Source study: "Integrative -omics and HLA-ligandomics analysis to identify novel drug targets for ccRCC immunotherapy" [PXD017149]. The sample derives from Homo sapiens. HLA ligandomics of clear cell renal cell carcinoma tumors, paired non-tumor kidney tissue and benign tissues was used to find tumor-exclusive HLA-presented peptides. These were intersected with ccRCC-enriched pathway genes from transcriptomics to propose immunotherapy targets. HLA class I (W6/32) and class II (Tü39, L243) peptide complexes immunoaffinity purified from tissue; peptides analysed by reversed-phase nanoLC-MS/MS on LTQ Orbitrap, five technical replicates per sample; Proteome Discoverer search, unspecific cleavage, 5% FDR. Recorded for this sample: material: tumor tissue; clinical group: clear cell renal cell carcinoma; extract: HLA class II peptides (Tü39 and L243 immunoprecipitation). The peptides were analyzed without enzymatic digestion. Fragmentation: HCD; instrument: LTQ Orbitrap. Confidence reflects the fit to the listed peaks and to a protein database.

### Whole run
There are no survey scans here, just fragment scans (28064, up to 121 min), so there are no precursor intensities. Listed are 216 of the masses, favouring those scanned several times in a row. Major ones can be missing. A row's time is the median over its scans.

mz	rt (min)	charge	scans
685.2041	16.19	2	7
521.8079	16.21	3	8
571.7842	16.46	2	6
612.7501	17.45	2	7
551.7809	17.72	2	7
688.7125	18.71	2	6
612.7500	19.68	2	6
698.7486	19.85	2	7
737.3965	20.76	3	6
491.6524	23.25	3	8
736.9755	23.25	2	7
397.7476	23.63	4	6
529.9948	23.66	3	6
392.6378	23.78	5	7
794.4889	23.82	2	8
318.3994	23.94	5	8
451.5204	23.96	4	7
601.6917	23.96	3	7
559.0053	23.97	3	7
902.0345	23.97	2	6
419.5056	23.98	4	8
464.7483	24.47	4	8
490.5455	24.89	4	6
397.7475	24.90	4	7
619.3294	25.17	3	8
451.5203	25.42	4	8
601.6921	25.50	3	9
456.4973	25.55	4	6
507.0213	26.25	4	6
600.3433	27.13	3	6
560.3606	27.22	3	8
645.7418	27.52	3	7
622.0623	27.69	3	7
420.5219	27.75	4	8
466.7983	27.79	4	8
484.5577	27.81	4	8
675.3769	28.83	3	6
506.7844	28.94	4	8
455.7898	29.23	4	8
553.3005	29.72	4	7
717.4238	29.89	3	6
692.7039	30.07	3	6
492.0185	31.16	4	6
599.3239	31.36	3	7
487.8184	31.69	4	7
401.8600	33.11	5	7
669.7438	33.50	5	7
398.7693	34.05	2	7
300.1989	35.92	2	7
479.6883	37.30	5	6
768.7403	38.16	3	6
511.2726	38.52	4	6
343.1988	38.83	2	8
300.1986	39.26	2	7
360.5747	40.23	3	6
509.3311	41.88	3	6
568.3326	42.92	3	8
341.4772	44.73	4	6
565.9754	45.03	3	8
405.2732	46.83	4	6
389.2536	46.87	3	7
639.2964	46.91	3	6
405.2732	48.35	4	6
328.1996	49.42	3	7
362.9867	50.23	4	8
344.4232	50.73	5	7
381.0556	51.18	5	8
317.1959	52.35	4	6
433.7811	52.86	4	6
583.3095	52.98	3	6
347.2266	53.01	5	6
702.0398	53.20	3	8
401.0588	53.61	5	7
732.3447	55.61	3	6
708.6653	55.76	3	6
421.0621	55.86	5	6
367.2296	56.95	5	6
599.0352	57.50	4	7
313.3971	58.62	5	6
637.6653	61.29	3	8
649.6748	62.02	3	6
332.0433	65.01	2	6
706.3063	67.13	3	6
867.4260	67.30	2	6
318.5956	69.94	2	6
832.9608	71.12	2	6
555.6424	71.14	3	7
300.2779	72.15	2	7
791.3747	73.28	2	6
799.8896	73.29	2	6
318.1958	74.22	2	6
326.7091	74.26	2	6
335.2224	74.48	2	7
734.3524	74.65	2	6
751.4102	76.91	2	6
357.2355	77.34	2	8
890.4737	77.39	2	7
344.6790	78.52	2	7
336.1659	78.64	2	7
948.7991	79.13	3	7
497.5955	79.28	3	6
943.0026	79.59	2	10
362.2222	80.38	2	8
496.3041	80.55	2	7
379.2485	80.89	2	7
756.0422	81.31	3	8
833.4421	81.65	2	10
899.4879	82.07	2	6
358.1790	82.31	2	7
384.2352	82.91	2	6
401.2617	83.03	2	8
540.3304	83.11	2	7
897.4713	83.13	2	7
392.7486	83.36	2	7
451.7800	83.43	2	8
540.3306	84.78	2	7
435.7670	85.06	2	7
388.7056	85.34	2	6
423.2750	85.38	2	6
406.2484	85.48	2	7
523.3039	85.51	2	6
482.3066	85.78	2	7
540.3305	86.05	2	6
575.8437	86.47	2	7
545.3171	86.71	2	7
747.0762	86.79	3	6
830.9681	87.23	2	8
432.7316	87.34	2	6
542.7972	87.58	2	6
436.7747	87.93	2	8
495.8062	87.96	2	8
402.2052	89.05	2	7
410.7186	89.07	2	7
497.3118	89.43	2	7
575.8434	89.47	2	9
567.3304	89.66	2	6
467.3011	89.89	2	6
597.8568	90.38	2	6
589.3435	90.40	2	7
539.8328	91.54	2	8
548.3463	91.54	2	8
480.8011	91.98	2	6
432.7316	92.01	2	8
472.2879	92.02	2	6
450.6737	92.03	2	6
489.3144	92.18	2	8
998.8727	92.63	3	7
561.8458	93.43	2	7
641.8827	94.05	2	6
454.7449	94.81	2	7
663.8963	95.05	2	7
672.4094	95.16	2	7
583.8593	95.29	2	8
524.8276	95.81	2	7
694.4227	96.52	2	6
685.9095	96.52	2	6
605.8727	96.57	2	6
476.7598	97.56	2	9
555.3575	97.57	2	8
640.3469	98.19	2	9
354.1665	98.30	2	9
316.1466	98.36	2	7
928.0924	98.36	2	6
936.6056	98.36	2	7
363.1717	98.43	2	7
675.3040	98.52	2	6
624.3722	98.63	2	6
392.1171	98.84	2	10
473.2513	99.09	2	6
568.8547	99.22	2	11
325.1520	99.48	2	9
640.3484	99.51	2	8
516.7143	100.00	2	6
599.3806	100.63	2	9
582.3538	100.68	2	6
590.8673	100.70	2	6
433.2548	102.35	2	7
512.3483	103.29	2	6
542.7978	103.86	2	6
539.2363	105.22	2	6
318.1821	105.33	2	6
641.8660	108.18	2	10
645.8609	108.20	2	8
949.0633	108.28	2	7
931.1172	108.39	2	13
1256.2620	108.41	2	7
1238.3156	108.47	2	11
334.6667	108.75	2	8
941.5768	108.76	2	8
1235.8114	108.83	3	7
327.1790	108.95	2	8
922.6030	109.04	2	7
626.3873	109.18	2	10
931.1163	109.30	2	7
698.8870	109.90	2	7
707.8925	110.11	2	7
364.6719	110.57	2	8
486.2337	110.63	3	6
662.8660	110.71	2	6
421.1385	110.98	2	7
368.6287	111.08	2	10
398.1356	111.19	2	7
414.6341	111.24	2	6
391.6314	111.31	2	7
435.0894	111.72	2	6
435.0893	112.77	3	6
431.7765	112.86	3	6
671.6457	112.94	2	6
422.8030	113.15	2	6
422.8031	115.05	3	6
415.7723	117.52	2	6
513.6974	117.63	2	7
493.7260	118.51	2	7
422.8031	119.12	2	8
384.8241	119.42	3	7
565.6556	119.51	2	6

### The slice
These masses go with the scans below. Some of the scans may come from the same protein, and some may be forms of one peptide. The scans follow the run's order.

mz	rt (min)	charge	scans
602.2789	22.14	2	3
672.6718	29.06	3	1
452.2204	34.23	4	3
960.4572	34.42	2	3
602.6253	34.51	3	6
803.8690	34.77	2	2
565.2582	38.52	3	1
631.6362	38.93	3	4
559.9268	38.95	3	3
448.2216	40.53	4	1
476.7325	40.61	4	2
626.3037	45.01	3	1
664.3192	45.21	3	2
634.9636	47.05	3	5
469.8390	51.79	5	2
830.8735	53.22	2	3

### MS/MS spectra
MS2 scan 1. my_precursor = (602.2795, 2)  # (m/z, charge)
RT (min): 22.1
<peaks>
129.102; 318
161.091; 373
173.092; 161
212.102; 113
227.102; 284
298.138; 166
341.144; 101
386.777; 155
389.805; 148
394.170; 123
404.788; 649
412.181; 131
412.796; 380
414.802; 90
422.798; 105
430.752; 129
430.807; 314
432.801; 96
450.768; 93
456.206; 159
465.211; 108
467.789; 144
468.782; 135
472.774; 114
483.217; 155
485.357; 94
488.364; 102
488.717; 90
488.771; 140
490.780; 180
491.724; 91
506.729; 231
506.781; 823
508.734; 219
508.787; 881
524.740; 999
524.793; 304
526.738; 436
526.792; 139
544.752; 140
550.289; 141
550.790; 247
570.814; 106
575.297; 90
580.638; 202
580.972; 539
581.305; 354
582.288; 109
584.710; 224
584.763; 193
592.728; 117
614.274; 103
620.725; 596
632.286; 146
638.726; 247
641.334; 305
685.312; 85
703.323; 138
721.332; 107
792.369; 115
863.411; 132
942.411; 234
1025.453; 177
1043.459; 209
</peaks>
Likeliest peptide: GGPEAAKSDETAA
P(correct): 99%
From: Heat shock protein beta-1 (HSPB1, P04792)
Ion assignments: 161.091 y2+; 212.102 b3+; 341.144 b4+; 394.170 b5-H2O+; 412.181 b5+; 465.211 b6-H2O+; 483.217 b6+; 703.323 y7-H2O+; 721.332 y7+; 792.369 y8+; 863.411 y9+; 942.411 b10+; 1025.453 b11-H2O+; 1043.459 b11+

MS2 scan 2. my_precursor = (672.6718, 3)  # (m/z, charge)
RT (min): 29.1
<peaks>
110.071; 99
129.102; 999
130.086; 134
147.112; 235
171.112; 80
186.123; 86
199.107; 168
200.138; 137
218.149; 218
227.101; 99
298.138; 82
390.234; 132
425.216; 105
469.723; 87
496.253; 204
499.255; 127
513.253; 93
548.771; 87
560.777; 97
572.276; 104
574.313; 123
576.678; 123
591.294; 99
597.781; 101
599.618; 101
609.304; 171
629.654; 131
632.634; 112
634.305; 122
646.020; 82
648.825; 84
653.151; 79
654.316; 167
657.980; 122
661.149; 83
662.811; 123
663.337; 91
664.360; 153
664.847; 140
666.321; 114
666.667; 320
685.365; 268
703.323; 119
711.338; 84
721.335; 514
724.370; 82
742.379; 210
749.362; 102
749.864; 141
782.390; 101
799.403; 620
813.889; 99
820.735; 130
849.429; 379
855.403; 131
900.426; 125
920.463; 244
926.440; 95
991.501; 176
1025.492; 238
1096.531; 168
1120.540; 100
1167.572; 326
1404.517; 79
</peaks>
Likeliest peptide: ESRAQLGGPEAAKSDETAAK
P(correct): 99%
From: Heat shock protein beta-1 (HSPB1, P04792)
Ion assignments: 129.102 y1-H2O+; 130.086 y1-NH3+; 147.112 y1+; 171.112 internal LG; 199.107 internal PE-CO; 200.138 y2-H2O+; 218.149 y2+; 227.101 internal PE; 298.138 internal PEA; 390.234 y4+; 425.216 y8++; 496.253 y10++; 513.253 b10++; 548.771 b11++; 560.777 y11++; 572.276 b5+; 609.304 y12++; 629.654 y19+++; 634.305 y6+; 666.321 y14++; 666.667 p-H2O+++; 685.365 b6+; 703.323 y7-H2O+; 721.335 y7+; 724.370 b7-H2O+; 742.379 b7+; 749.362 b15++; 749.864 b15++ iso1; 799.403 b8+; 813.889 b16++; 849.429 y8+; 855.403 b17-H2O++; 920.463 y9+; 926.440 b19-H2O++; 991.501 y10+; 1025.492 b10+; 1096.531 b11+; 1120.540 y11+; 1167.572 b12+

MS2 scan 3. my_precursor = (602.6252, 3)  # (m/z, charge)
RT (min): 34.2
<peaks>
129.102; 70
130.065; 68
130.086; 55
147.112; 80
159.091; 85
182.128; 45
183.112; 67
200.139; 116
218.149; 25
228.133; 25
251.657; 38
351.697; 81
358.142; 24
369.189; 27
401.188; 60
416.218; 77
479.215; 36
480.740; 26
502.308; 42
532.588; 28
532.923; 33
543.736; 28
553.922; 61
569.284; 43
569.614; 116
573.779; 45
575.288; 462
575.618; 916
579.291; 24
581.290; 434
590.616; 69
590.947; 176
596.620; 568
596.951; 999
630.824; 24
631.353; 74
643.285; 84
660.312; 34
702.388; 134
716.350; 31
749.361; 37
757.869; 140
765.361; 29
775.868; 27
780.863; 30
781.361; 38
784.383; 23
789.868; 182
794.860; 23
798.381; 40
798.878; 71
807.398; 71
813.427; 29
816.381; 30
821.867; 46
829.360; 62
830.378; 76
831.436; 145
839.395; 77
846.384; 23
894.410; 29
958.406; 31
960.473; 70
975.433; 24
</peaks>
Likeliest peptide: QVM[Oxidation]REWEEAERQAK
P(correct): 99%
From: Amyloid-beta precursor protein (APP, P05067)
Ion assignments: 129.102 y1-H2O+; 130.086 y1-NH3+; 147.112 y1+; 159.091 imm. W; 200.139 a2+; 218.149 y2+; 228.133 b2+; 251.657 y4++; 351.697 y6++; 358.142 b3-NH3+; 416.218 y7++; 479.215 b7-H2O++; 480.740 y8++; 502.308 y4+; 543.736 b8-H2O++; 573.779 y9++; 581.290 p-CH4SO+++; 596.620 p-H2O+++; 596.951 p-NH3+++; 631.353 y5+; 643.285 b5-NH3+; 660.312 b5+; 702.388 y6+; 716.350 y11++; 757.869 y12-CH4SO++; 780.863 y12-H2O++; 781.361 y12-NH3++; 789.868 y12++; 794.860 b12++; 807.398 y13-CH4SO++; 813.427 y7-H2O+; 821.867 b13-NH3++; 829.360 b6-NH3+; 830.378 b13++; 831.436 y7+; 839.395 y13++; 846.384 b6+; 958.406 b7-NH3+; 960.473 y8+; 975.433 b7+

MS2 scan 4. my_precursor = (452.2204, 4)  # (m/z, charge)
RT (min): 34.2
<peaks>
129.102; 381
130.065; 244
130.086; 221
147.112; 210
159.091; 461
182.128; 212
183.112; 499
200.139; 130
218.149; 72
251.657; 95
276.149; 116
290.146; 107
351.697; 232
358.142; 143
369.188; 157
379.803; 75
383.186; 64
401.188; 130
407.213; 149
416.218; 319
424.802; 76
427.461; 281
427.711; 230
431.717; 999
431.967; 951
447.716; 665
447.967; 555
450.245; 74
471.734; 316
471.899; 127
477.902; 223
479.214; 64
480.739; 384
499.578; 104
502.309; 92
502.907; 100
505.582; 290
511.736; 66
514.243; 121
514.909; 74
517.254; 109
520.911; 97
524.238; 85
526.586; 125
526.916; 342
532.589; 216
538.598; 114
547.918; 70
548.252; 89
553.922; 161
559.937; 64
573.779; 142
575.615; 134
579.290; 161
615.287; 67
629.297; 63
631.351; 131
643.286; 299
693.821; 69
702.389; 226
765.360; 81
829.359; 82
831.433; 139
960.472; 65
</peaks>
Same neutral mass as scan 3, at another charge and at about the same time. The peaks in common include that scan's y5+, y6+, y6++, y7+, y7++, y8+, y8++ and y9++.
Likeliest peptide: QVM[Oxidation]REWEEAERQAK
P(correct): 99%
From: Amyloid-beta precursor protein (APP, P05067)
Ion assignments: 129.102 y1-H2O+; 130.086 y1-NH3+; 147.112 y1+; 159.091 imm. W; 200.139 a2+; 218.149 y2+; 251.657 y4++; 351.697 y6++; 358.142 b3-NH3+; 407.213 y7-H2O++; 416.218 y7++; 447.716 p-H2O++++; 447.967 p-NH3++++; 471.734 y8-H2O++; 477.902 y11+++; 479.214 b7-H2O++; 480.739 y8++; 502.309 y4+; 514.243 b4-NH3+; 526.916 y12+++; 553.922 b13+++; 559.937 y13+++; 573.779 y9++; 629.297 y10-H2O++; 631.351 y5+; 643.286 b5-NH3+; 702.389 y6+; 829.359 b6-NH3+; 831.433 y7+; 960.472 y8+

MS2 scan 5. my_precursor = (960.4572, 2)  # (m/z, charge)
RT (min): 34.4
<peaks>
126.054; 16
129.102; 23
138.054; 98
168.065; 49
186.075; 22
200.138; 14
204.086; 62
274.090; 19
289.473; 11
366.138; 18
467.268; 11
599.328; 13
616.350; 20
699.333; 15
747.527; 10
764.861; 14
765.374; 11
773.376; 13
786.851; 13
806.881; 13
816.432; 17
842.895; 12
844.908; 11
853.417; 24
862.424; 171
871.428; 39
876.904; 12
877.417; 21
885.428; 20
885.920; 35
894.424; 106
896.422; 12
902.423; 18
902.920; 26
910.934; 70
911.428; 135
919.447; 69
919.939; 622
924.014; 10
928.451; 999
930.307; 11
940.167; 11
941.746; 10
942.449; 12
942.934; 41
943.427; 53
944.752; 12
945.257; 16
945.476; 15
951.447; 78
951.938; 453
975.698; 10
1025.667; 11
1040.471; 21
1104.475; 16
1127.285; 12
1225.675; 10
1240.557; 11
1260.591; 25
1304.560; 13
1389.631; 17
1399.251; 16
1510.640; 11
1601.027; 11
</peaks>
Against scan 3, the neutral mass is about 114.05 Da heavier. Shifted by that mass, divided by the ion's charge: that scan's y4+ to 616.350 (y5+ here), y6+ to 816.432 (y7+ here), y7+ to 945.476 (y8+ here), y11++ to 773.376 (y12++ here), y13++ to 896.422 (y14++ here).
Likeliest peptide: QVM[Oxidation]REWEEAERQAKN
P(correct): 99%
From: Amyloid-beta precursor protein (APP, P05067)
Ion assignments: 200.138 a2+; 467.268 b4-CH4SO+; 599.328 y5-NH3+; 616.350 y5+; 764.861 y12-NH3++; 773.376 y12++; 816.432 y7+; 885.428 b14-H2O++; 885.920 b14-NH3++; 894.424 b14++; 896.422 y14++; 911.428 b7-CH4SO+; 928.451 y8-NH3+; 945.476 y8+; 951.447 p-H2O++; 951.938 p-NH3++; 1040.471 b8-CH4SO+; 1104.475 b8+; 1240.557 b10-CH4SO+; 1260.591 y10+; 1304.560 b10+; 1389.631 y11+

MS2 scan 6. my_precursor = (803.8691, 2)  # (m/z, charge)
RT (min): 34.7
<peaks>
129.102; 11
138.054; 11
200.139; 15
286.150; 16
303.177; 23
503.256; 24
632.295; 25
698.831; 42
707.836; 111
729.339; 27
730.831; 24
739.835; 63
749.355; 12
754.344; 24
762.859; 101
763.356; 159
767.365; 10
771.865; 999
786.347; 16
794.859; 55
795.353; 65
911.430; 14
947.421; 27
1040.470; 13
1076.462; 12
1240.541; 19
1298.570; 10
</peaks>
Against scan 4, this peptide measures about 199.13 Da lighter. Moved by the same mass: scan 4's y4+ to 303.177 (y2+ here), y6+ to 503.256 (y4+ here), y7+ to 632.295 (y5+ here).
Likeliest peptide: QVM[Oxidation]REWEEAERQ
P(correct): 99%
From: Amyloid-beta precursor protein (APP, P05067)
Ion assignments: 200.139 a2+; 286.150 y2-NH3+; 303.177 y2+; 503.256 y4+; 632.295 y5+; 707.836 y11-CH4SO++; 730.831 b11++; 739.835 y11++; 771.865 p-CH4SO++; 794.859 p-H2O++; 795.353 p-NH3++; 911.430 b7-CH4SO+; 947.421 y7+; 1040.470 b8-CH4SO+; 1076.462 y8+

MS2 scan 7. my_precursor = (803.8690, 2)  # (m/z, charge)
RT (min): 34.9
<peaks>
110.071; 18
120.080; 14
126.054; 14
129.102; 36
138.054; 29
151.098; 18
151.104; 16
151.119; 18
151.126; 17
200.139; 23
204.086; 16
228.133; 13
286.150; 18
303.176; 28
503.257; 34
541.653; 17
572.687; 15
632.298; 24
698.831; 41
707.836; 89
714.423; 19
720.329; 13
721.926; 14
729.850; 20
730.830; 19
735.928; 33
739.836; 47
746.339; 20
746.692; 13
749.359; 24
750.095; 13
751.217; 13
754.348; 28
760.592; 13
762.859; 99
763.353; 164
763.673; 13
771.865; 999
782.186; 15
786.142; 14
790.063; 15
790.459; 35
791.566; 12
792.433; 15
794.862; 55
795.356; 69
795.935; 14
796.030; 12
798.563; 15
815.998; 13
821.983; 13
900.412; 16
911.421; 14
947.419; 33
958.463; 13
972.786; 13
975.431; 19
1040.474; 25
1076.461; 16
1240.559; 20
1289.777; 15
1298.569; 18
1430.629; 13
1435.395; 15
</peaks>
The same precursor as scan 6 and at about the same time. Shared peaks include that scan's b11++, y2+, y4+, y5+, y7+, y8+ and y11++.
Likeliest peptide: QVM[Oxidation]REWEEAERQ
P(correct): 99%
From: Amyloid-beta precursor protein (APP, P05067)
Ion assignments: 200.139 a2+; 228.133 b2+; 286.150 y2-NH3+; 303.176 y2+; 503.257 y4+; 632.298 y5+; 707.836 y11-CH4SO++; 730.830 b11++; 739.836 y11++; 771.865 p-CH4SO++; 794.862 p-H2O++; 795.356 p-NH3++; 947.419 y7+; 975.431 b7+; 1040.474 b8-CH4SO+; 1076.461 y8+; 1240.559 b10-CH4SO+

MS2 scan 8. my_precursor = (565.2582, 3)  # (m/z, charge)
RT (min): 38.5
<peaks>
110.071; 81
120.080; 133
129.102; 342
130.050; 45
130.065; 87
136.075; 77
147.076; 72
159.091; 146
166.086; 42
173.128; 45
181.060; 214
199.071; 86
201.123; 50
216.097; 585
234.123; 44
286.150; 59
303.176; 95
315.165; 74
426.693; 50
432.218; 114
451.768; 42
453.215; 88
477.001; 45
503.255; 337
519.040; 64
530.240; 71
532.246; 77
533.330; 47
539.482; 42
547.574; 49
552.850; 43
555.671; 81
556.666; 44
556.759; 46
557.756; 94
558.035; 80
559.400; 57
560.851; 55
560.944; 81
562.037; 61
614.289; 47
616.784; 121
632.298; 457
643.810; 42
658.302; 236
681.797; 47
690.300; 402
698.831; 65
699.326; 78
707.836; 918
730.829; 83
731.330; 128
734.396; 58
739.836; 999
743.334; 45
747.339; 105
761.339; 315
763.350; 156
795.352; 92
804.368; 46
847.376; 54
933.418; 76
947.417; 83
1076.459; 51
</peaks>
Compared with scan 6, the neutral mass is about 87.03 Da heavier. Recurring here: scan 6's y2+, y4+, y5+, y7+, y8+ and y11++.
Likeliest peptide: SQVM[Oxidation]REWEEAERQ
P(correct): 99%
From: Amyloid-beta precursor protein (APP, P05067)
Ion assignments: 130.050 y1-NH3+; 147.076 y1+; 159.091 imm. W; 199.071 b2-NH3+; 216.097 b2+; 286.150 y2-NH3+; 303.176 y2+; 315.165 b3+; 432.218 y3+; 503.255 y4+; 614.289 y5-H2O+; 616.784 y9++; 632.298 y5+; 658.302 y10-CH4SO++; 690.300 y10++; 707.836 y11-CH4SO++; 730.829 y11-H2O++; 731.330 y11-H2O++ iso1; 739.836 y11++; 743.334 y6-H2O+; 747.339 b6+; 761.339 y6+; 795.352 y12-NH3++; 847.376 p++; 933.418 b7+; 947.417 y7+; 1076.459 y8+

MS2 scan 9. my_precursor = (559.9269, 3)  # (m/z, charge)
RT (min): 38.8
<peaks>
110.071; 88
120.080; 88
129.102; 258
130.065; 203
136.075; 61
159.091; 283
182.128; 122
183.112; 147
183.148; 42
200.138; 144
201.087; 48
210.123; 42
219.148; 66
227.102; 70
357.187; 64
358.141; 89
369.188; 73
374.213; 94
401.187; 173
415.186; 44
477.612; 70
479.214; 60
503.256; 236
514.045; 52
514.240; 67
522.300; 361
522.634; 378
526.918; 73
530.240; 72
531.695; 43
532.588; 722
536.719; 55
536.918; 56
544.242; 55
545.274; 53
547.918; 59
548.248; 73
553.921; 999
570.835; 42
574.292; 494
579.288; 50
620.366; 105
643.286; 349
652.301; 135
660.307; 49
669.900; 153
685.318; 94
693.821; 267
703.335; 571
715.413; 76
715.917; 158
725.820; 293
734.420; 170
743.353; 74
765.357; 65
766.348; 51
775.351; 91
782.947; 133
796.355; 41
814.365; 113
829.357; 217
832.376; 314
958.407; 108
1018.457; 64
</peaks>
Against scan 6, this peptide measures about 71.04 Da heavier. Shifted by that mass, divided by the ion's charge: that scan's y2+ to 374.213 (y3+ here), y4+ to 574.292 (y5+ here), y5+ to 703.335 (y6+ here), y7+ to 1018.457 (y8+ here), y11++ to 775.351 (y12++ here).
Likeliest peptide: QVM[Oxidation]REWEEAERQA
P(correct): 99%
From: Amyloid-beta precursor protein (APP, P05067)
Ion assignments: 159.091 imm. W; 200.138 a2+; 201.087 y2-NH3+; 210.123 b2-H2O+; 357.187 y3-NH3+; 358.141 b3-NH3+; 374.213 y3+; 415.186 b6-NH3++; 479.214 b7-H2O++; 503.256 y4+; 514.240 b4-NH3+; 553.921 p-H2O+++; 574.292 y5+; 643.286 b5-NH3+; 652.301 y10++; 660.307 b5+; 685.318 y6-H2O+; 693.821 y11-CH4SO++; 703.335 y6+; 725.820 y11++; 743.353 y12-CH4SO++; 766.348 y12-H2O++; 775.351 y12++; 814.365 y7-H2O+; 829.357 b6-NH3+; 832.376 y7+; 958.407 b7-NH3+; 1018.457 y8+

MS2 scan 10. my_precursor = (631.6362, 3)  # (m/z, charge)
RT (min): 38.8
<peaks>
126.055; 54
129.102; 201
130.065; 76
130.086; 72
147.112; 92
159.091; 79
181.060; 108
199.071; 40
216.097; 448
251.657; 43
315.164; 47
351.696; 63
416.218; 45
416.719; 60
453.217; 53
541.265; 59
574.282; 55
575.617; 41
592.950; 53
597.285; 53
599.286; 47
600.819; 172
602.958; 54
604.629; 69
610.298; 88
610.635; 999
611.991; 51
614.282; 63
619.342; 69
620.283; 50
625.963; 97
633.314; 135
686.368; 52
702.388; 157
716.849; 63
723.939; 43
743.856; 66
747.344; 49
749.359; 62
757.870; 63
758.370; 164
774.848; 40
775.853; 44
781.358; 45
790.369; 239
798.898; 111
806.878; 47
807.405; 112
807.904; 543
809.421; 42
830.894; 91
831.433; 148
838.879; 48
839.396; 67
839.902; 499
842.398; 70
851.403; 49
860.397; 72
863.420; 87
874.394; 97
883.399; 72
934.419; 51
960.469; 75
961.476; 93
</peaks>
Against scan 3, the neutral mass is about 87.03 Da heavier. Recurring here: scan 3's y1+, y4++, y6+, y6++, y7+, y7++, y8+ and y13++. Moved by the same mass: scan 3's b2+ to 315.164 (b3+ here), b5+ to 747.344 (b6+ here).
Likeliest peptide: SQVM[Oxidation]REWEEAERQAK
P(correct): 99%
From: Amyloid-beta precursor protein (APP, P05067)
Ion assignments: 129.102 y1-H2O+; 130.086 y1-NH3+; 147.112 y1+; 159.091 imm. W; 199.071 b2-NH3+; 216.097 b2+; 251.657 y4++; 315.164 b3+; 351.696 y6++; 416.218 y7++; 610.298 p-CH4SO+++; 625.963 p-NH3+++; 702.388 y6+; 747.344 b6+; 781.358 y12-NH3++; 807.405 y13-CH4SO++; 830.894 y13-NH3++; 831.433 y7+; 839.396 y13++; 960.469 y8+

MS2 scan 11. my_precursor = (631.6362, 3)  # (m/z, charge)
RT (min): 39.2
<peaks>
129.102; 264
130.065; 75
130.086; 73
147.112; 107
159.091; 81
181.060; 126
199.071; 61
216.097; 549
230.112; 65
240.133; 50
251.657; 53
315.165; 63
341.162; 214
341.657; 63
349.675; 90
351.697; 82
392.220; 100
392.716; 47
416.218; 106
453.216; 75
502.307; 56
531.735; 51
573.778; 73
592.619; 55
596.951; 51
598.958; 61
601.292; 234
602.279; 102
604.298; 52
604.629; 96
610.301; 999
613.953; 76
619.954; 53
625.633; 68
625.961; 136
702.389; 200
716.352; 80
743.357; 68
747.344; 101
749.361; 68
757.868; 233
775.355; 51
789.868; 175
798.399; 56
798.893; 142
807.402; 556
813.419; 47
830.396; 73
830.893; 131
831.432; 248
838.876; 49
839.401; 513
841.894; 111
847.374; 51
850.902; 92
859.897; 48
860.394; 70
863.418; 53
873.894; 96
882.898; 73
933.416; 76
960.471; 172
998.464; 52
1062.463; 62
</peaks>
Same precursor as scan 10 and at about the same time. The peaks in common include scan 10's y1+, y4++, y6+, y6++, y7+, y7++, y8+ and y13++.
Likeliest peptide: SQVM[Oxidation]REWEEAERQAK
P(correct): 99%
From: Amyloid-beta precursor protein (APP, P05067)
Ion assignments: 129.102 y1-H2O+; 130.086 y1-NH3+; 147.112 y1+; 159.091 imm. W; 199.071 b2-NH3+; 216.097 b2+; 251.657 y4++; 315.165 b3+; 351.697 y6++; 416.218 y7++; 502.307 y4+; 531.735 b8++; 573.778 y9++; 610.301 p-CH4SO+++; 625.633 p-H2O+++; 625.961 p-NH3+++; 702.389 y6+; 716.352 y11++; 747.344 b6+; 757.868 y12-CH4SO++; 789.868 y12++; 807.402 y13-CH4SO++; 813.419 y7-H2O+; 830.396 y13-H2O++; 830.893 y13-NH3++; 831.432 y7+; 839.401 y13++; 873.894 b14++; 933.416 b7+; 960.471 y8+; 998.464 b8-CH4SO+; 1062.463 b8+

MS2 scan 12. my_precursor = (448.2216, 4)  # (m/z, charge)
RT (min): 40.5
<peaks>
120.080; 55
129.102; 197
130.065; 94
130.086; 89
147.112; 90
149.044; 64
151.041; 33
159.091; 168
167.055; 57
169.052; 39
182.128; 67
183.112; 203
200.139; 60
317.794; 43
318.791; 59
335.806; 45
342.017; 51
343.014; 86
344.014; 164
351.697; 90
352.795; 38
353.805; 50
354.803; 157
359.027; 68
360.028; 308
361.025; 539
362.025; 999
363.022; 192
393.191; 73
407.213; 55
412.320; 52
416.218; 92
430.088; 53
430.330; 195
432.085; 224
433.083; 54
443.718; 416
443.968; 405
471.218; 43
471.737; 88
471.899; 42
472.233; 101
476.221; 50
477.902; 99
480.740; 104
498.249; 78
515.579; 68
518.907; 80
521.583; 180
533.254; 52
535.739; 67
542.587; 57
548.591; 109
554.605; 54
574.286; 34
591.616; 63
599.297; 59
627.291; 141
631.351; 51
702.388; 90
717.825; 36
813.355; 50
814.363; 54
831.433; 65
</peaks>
Relative to scan 4, the neutral mass is about 16.00 Da lighter. Shared peaks include scan 4's y1+, y5+, y6+, y6++, y7+, y7++, y8++ and y11+++. Moved by the same mass, divided by the ion's charge: scan 4's b13+++ to 548.591, y12+++ to 521.583, y13+++ to 554.605.
Likeliest peptide: QVMREWEEAERQAK
P(correct): 99%
From: Amyloid-beta precursor protein (APP, P05067)
Ion assignments: 129.102 y1-H2O+; 130.086 y1-NH3+; 147.112 y1+; 159.091 imm. W; 200.139 a2+; 351.697 y6++; 407.213 y7-H2O++; 416.218 y7++; 443.718 p-H2O++++; 443.968 p-NH3++++; 471.218 b7-H2O++; 471.737 y8-H2O++; 477.902 y11+++; 480.740 y8++; 498.249 b4-NH3+; 521.583 y12+++; 535.739 b8-H2O++; 548.591 b13+++; 554.605 y13+++; 627.291 b5-NH3+; 631.351 y5+; 702.388 y6+; 831.433 y7+

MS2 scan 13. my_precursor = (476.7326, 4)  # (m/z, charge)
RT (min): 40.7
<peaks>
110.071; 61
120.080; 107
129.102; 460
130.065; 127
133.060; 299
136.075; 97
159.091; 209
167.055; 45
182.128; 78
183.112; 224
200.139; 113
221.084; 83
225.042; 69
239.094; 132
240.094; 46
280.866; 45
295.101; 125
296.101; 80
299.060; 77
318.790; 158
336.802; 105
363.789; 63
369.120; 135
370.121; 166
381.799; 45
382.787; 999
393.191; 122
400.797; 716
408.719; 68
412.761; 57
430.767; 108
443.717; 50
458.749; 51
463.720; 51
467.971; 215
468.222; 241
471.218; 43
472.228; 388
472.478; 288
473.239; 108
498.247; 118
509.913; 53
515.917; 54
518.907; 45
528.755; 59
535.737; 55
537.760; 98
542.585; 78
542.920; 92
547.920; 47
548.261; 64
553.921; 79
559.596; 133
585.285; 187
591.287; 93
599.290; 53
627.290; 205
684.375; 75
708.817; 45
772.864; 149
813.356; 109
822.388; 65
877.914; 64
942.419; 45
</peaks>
Against scan 12, the neutral mass is about 114.04 Da heavier. Moved by the same mass, divided by the ion's charge: scan 12's y6++ to 408.719 (y7++ here), y7++ to 473.239 (y8++ here), y8++ to 537.760 (y9++ here), y11+++ to 515.917 (y12+++ here), y12+++ to 559.596 (y13+++ here).
Likeliest peptide: QVMREWEEAERQAKN
P(correct): 99%
From: Amyloid-beta precursor protein (APP, P05067)
Ion assignments: 133.060 y1+; 159.091 imm. W; 200.139 a2+; 408.719 y7++; 471.218 b7-H2O++; 472.228 p-H2O++++; 472.478 p-NH3++++; 473.239 y8++; 498.247 b4-NH3+; 515.917 y12+++; 528.755 y9-H2O++; 535.737 b8-H2O++; 537.760 y9++; 559.596 y13+++; 591.287 b14+++; 627.290 b5-NH3+; 822.388 b13++; 877.914 b14-NH3++; 942.419 b7-NH3+

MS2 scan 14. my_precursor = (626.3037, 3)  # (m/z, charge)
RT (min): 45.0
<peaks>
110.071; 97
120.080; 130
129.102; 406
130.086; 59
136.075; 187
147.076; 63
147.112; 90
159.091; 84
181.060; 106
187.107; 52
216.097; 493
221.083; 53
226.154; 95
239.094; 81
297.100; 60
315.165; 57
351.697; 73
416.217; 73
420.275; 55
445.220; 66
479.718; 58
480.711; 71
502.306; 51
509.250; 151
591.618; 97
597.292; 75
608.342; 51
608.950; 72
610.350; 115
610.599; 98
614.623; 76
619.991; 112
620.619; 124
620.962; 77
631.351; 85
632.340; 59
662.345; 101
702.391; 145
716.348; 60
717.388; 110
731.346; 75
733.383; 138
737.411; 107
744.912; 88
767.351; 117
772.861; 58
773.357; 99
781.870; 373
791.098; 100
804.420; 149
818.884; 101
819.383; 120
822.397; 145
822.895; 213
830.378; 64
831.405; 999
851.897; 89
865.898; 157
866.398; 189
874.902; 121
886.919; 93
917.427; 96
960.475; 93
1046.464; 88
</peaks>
Relative to scan 10, the neutral mass is about 16.00 Da lighter. Shared peaks include that scan's b2+, b3+, y1+, y6+, y6++, y7++ and y8+. Shifted by that mass, divided by the ion's charge: that scan's b6+ to 731.346, y13++ to 831.405.
Likeliest peptide: SQVMREWEEAERQAK
P(correct): 99%
From: Amyloid-beta precursor protein (APP, P05067)
Ion assignments: 129.102 y1-H2O+; 130.086 y1-NH3+; 147.112 y1+; 159.091 imm. W; 216.097 b2+; 315.165 b3+; 351.697 y6++; 416.217 y7++; 502.306 y4+; 597.292 y14+++; 631.351 y5+; 702.391 y6+; 716.348 y11++; 731.346 b6+; 772.861 y12-H2O++; 773.357 y12-NH3++; 781.870 y12++; 822.397 y13-H2O++; 822.895 y13-NH3++; 830.378 b13++; 831.405 y13++; 865.898 b14++; 866.398 b14++ iso1; 886.919 y14-NH3++; 917.427 b7+; 960.475 y8+; 1046.464 b8+

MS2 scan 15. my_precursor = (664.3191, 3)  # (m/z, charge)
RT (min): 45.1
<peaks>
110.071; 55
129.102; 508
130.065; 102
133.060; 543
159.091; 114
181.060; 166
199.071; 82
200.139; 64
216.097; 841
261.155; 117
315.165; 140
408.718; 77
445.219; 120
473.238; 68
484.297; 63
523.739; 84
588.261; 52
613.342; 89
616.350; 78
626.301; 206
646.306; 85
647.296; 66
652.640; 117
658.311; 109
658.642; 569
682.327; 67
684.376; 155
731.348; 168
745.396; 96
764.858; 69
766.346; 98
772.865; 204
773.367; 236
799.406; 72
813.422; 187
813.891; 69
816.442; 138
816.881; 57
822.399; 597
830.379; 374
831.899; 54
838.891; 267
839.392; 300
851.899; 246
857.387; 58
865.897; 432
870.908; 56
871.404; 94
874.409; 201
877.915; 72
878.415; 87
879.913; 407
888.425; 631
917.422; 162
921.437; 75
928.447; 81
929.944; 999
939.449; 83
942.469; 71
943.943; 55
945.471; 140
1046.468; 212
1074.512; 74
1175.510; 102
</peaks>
Compared with scan 13, this peptide measures about 87.03 Da heavier. Recurring here: that scan's y1+, y7++ and y8++. Shifted by that mass, divided by the ion's charge: scan 13's b13++ to 865.897 (b14++ here).
Likeliest peptide: SQVMREWEEAERQAKN
P(correct): 99%
From: Amyloid-beta precursor protein (APP, P05067)
Ion assignments: 133.060 y1+; 159.091 imm. W; 199.071 b2-NH3+; 200.139 internal AK; 216.097 b2+; 261.155 y2+; 315.165 b3+; 408.718 y7++; 473.238 y8++; 484.297 internal RQAK; 523.739 b8++; 588.261 b9++; 616.350 y5+; 658.311 p-H2O+++; 658.642 p-NH3+++; 731.348 b6+; 745.396 y6+; 764.858 y12-NH3++; 766.346 b12++; 773.367 y12++; 799.406 y7-NH3+; 830.379 b13++; 838.891 y13++; 839.392 y13++ iso1; 857.387 b14-NH3++; 865.897 b14++; 879.913 y14-NH3++; 888.425 y14++; 917.422 b7+; 921.437 b15-NH3++; 928.447 y8-NH3+; 929.944 b15++; 943.943 y15-NH3++; 945.471 y8+; 1046.468 b8+; 1074.512 y9+; 1175.510 b9+

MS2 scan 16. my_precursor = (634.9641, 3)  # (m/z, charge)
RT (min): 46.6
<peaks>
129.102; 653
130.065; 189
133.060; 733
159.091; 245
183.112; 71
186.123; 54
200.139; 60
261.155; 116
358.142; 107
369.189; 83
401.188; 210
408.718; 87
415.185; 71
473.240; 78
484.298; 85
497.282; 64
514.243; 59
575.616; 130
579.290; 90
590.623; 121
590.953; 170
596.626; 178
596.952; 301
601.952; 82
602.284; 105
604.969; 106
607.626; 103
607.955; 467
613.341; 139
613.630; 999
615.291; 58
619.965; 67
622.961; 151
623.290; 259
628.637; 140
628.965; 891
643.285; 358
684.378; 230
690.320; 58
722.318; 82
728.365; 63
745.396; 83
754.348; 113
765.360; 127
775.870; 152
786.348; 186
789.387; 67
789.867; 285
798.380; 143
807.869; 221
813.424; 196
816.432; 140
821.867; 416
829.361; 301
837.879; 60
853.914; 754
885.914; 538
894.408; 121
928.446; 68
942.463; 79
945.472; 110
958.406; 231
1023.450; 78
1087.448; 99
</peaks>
Relative to scan 5, the neutral mass is about 17.03 Da lighter. The peaks in common include that scan's y7+ and y8+. Shifted by that mass, divided by the ion's charge: that scan's b8+ to 1087.448, b14++ to 885.914.
Likeliest peptide: [Gln->pyro-Glu]-QVM[Oxidation]REWEEAERQAKN
P(correct): 99%
From: Amyloid-beta precursor protein (APP, P05067)
Ion assignments: 133.060 y1+; 159.091 imm. W; 183.112 a2+; 200.139 internal AK; 261.155 y2+; 358.142 b3+; 408.718 y7++; 415.185 b6++; 473.240 y8++; 484.298 internal RQAK; 514.243 b4+; 579.290 b5-CH4SO+; 613.630 p-CH4SO+++; 615.291 a5+; 643.285 b5+; 722.318 b11++; 728.365 y6-NH3+; 745.396 y6+; 765.360 b6-CH4SO+; 786.348 b12++; 816.432 y7+; 821.867 b13++; 829.361 b6+; 837.879 y13-H2O++; 885.914 b14++; 894.408 b7-CH4SO+; 928.446 y8-NH3+; 945.472 y8+; 958.406 b7+; 1023.450 b8-CH4SO+; 1087.448 b8+

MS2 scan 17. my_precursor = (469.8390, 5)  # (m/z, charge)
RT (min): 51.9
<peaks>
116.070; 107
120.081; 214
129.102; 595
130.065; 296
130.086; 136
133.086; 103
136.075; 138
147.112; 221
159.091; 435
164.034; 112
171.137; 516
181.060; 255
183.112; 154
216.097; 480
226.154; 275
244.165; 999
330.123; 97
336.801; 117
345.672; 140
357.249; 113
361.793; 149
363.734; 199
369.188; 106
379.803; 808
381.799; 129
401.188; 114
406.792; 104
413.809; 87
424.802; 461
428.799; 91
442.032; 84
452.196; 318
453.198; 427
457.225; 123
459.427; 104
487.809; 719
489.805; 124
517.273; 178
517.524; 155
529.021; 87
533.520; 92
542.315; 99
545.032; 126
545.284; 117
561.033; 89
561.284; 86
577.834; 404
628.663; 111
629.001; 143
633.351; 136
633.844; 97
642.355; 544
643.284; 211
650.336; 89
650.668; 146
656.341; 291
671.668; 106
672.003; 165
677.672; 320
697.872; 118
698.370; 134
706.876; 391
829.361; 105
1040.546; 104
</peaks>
Compared with scan 10, the neutral mass is about 452.27 Da heavier. Recurring here: that scan's b2+ and y1+. Shifted by that mass, divided by the ion's charge: scan 10's y6++ to 577.834 (y10++ here), y7++ to 642.355 (y11++ here).
Likeliest peptide: SQVM[Oxidation]REWEEAERQAKNLPK
P(correct): 99%
From: Amyloid-beta precursor protein (APP, P05067)
Ion assignments: 129.102 y1-H2O+; 130.086 y1-NH3+; 147.112 y1+; 159.091 imm. W; 216.097 b2+; 226.154 y2-H2O+; 244.165 y2+; 357.249 y3+; 542.315 y9++; 577.834 y10++; 628.663 y15+++; 629.001 y15+++ iso1; 633.351 y11-H2O++; 633.844 y11-NH3++; 642.355 y11++; 677.672 y16+++; 697.872 y12-H2O++; 698.370 y12-NH3++; 706.876 y12++

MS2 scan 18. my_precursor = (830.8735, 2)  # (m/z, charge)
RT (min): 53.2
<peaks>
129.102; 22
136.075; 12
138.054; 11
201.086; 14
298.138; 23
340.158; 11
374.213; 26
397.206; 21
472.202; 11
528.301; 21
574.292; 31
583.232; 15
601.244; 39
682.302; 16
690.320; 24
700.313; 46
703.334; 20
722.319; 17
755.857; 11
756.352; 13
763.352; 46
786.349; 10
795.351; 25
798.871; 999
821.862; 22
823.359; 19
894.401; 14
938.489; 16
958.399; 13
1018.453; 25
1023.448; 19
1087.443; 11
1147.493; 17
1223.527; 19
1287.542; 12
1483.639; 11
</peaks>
Against scan 9, the neutral mass is about 17.03 Da lighter. The peaks in common include that scan's y3+, y5+, y6+ and y8+.
Likeliest peptide: [Gln->pyro-Glu]-QVM[Oxidation]REWEEAERQA
P(correct): 90%
From: Amyloid-beta precursor protein (APP, P05067)
Ion assignments: 201.086 y2-NH3+; 374.213 y3+; 574.292 y5+; 703.334 y6+; 722.319 b11++; 786.349 b12++; 798.871 p-CH4SO++; 821.862 p-H2O++; 894.401 b7-CH4SO+; 958.399 b7+; 1018.453 y8+; 1023.448 b8-CH4SO+; 1087.443 b8+; 1147.493 y9+; 1223.527 b10-CH4SO+; 1287.542 b10+

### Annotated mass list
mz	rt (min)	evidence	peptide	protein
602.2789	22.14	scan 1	GGPEAAKSDETAA	HSPB1
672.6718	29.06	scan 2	ESRAQLGGPEAAKSDETAAK	HSPB1
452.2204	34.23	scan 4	QVM[Oxidation]REWEEAERQAK	APP
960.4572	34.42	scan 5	QVM[Oxidation]REWEEAERQAKN	APP
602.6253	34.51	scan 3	QVM[Oxidation]REWEEAERQAK	APP
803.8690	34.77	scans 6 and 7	QVM[Oxidation]REWEEAERQ	APP
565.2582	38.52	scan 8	SQVM[Oxidation]REWEEAERQ	APP
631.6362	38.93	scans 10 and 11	SQVM[Oxidation]REWEEAERQAK	APP
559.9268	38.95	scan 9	QVM[Oxidation]REWEEAERQA	APP
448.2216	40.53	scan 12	QVMREWEEAERQAK	APP
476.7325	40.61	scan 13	QVMREWEEAERQAKN	APP
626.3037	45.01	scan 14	SQVMREWEEAERQAK	APP
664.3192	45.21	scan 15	SQVMREWEEAERQAKN	APP
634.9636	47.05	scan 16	[Gln->pyro-Glu]-QVM[Oxidation]REWEEAERQAKN	APP
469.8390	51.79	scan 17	SQVM[Oxidation]REWEEAERQAKNLPK	APP
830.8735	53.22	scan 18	[Gln->pyro-Glu]-QVM[Oxidation]REWEEAERQA	APP

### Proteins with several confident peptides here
- Scans 1 and 2: 2 peptides of Heat shock protein beta-1 (HSPB1, P04792). These scans cover residues 186-205 of its 205 residues.
- Scans 3, 4, 5, 6, 7, 8, 9, 10, 11, 12, 13, 14, 15, 16, 17 and 18: 8 peptides of Amyloid-beta precursor protein (APP, P05067). These scans cover residues 407-425 of its 770 residues.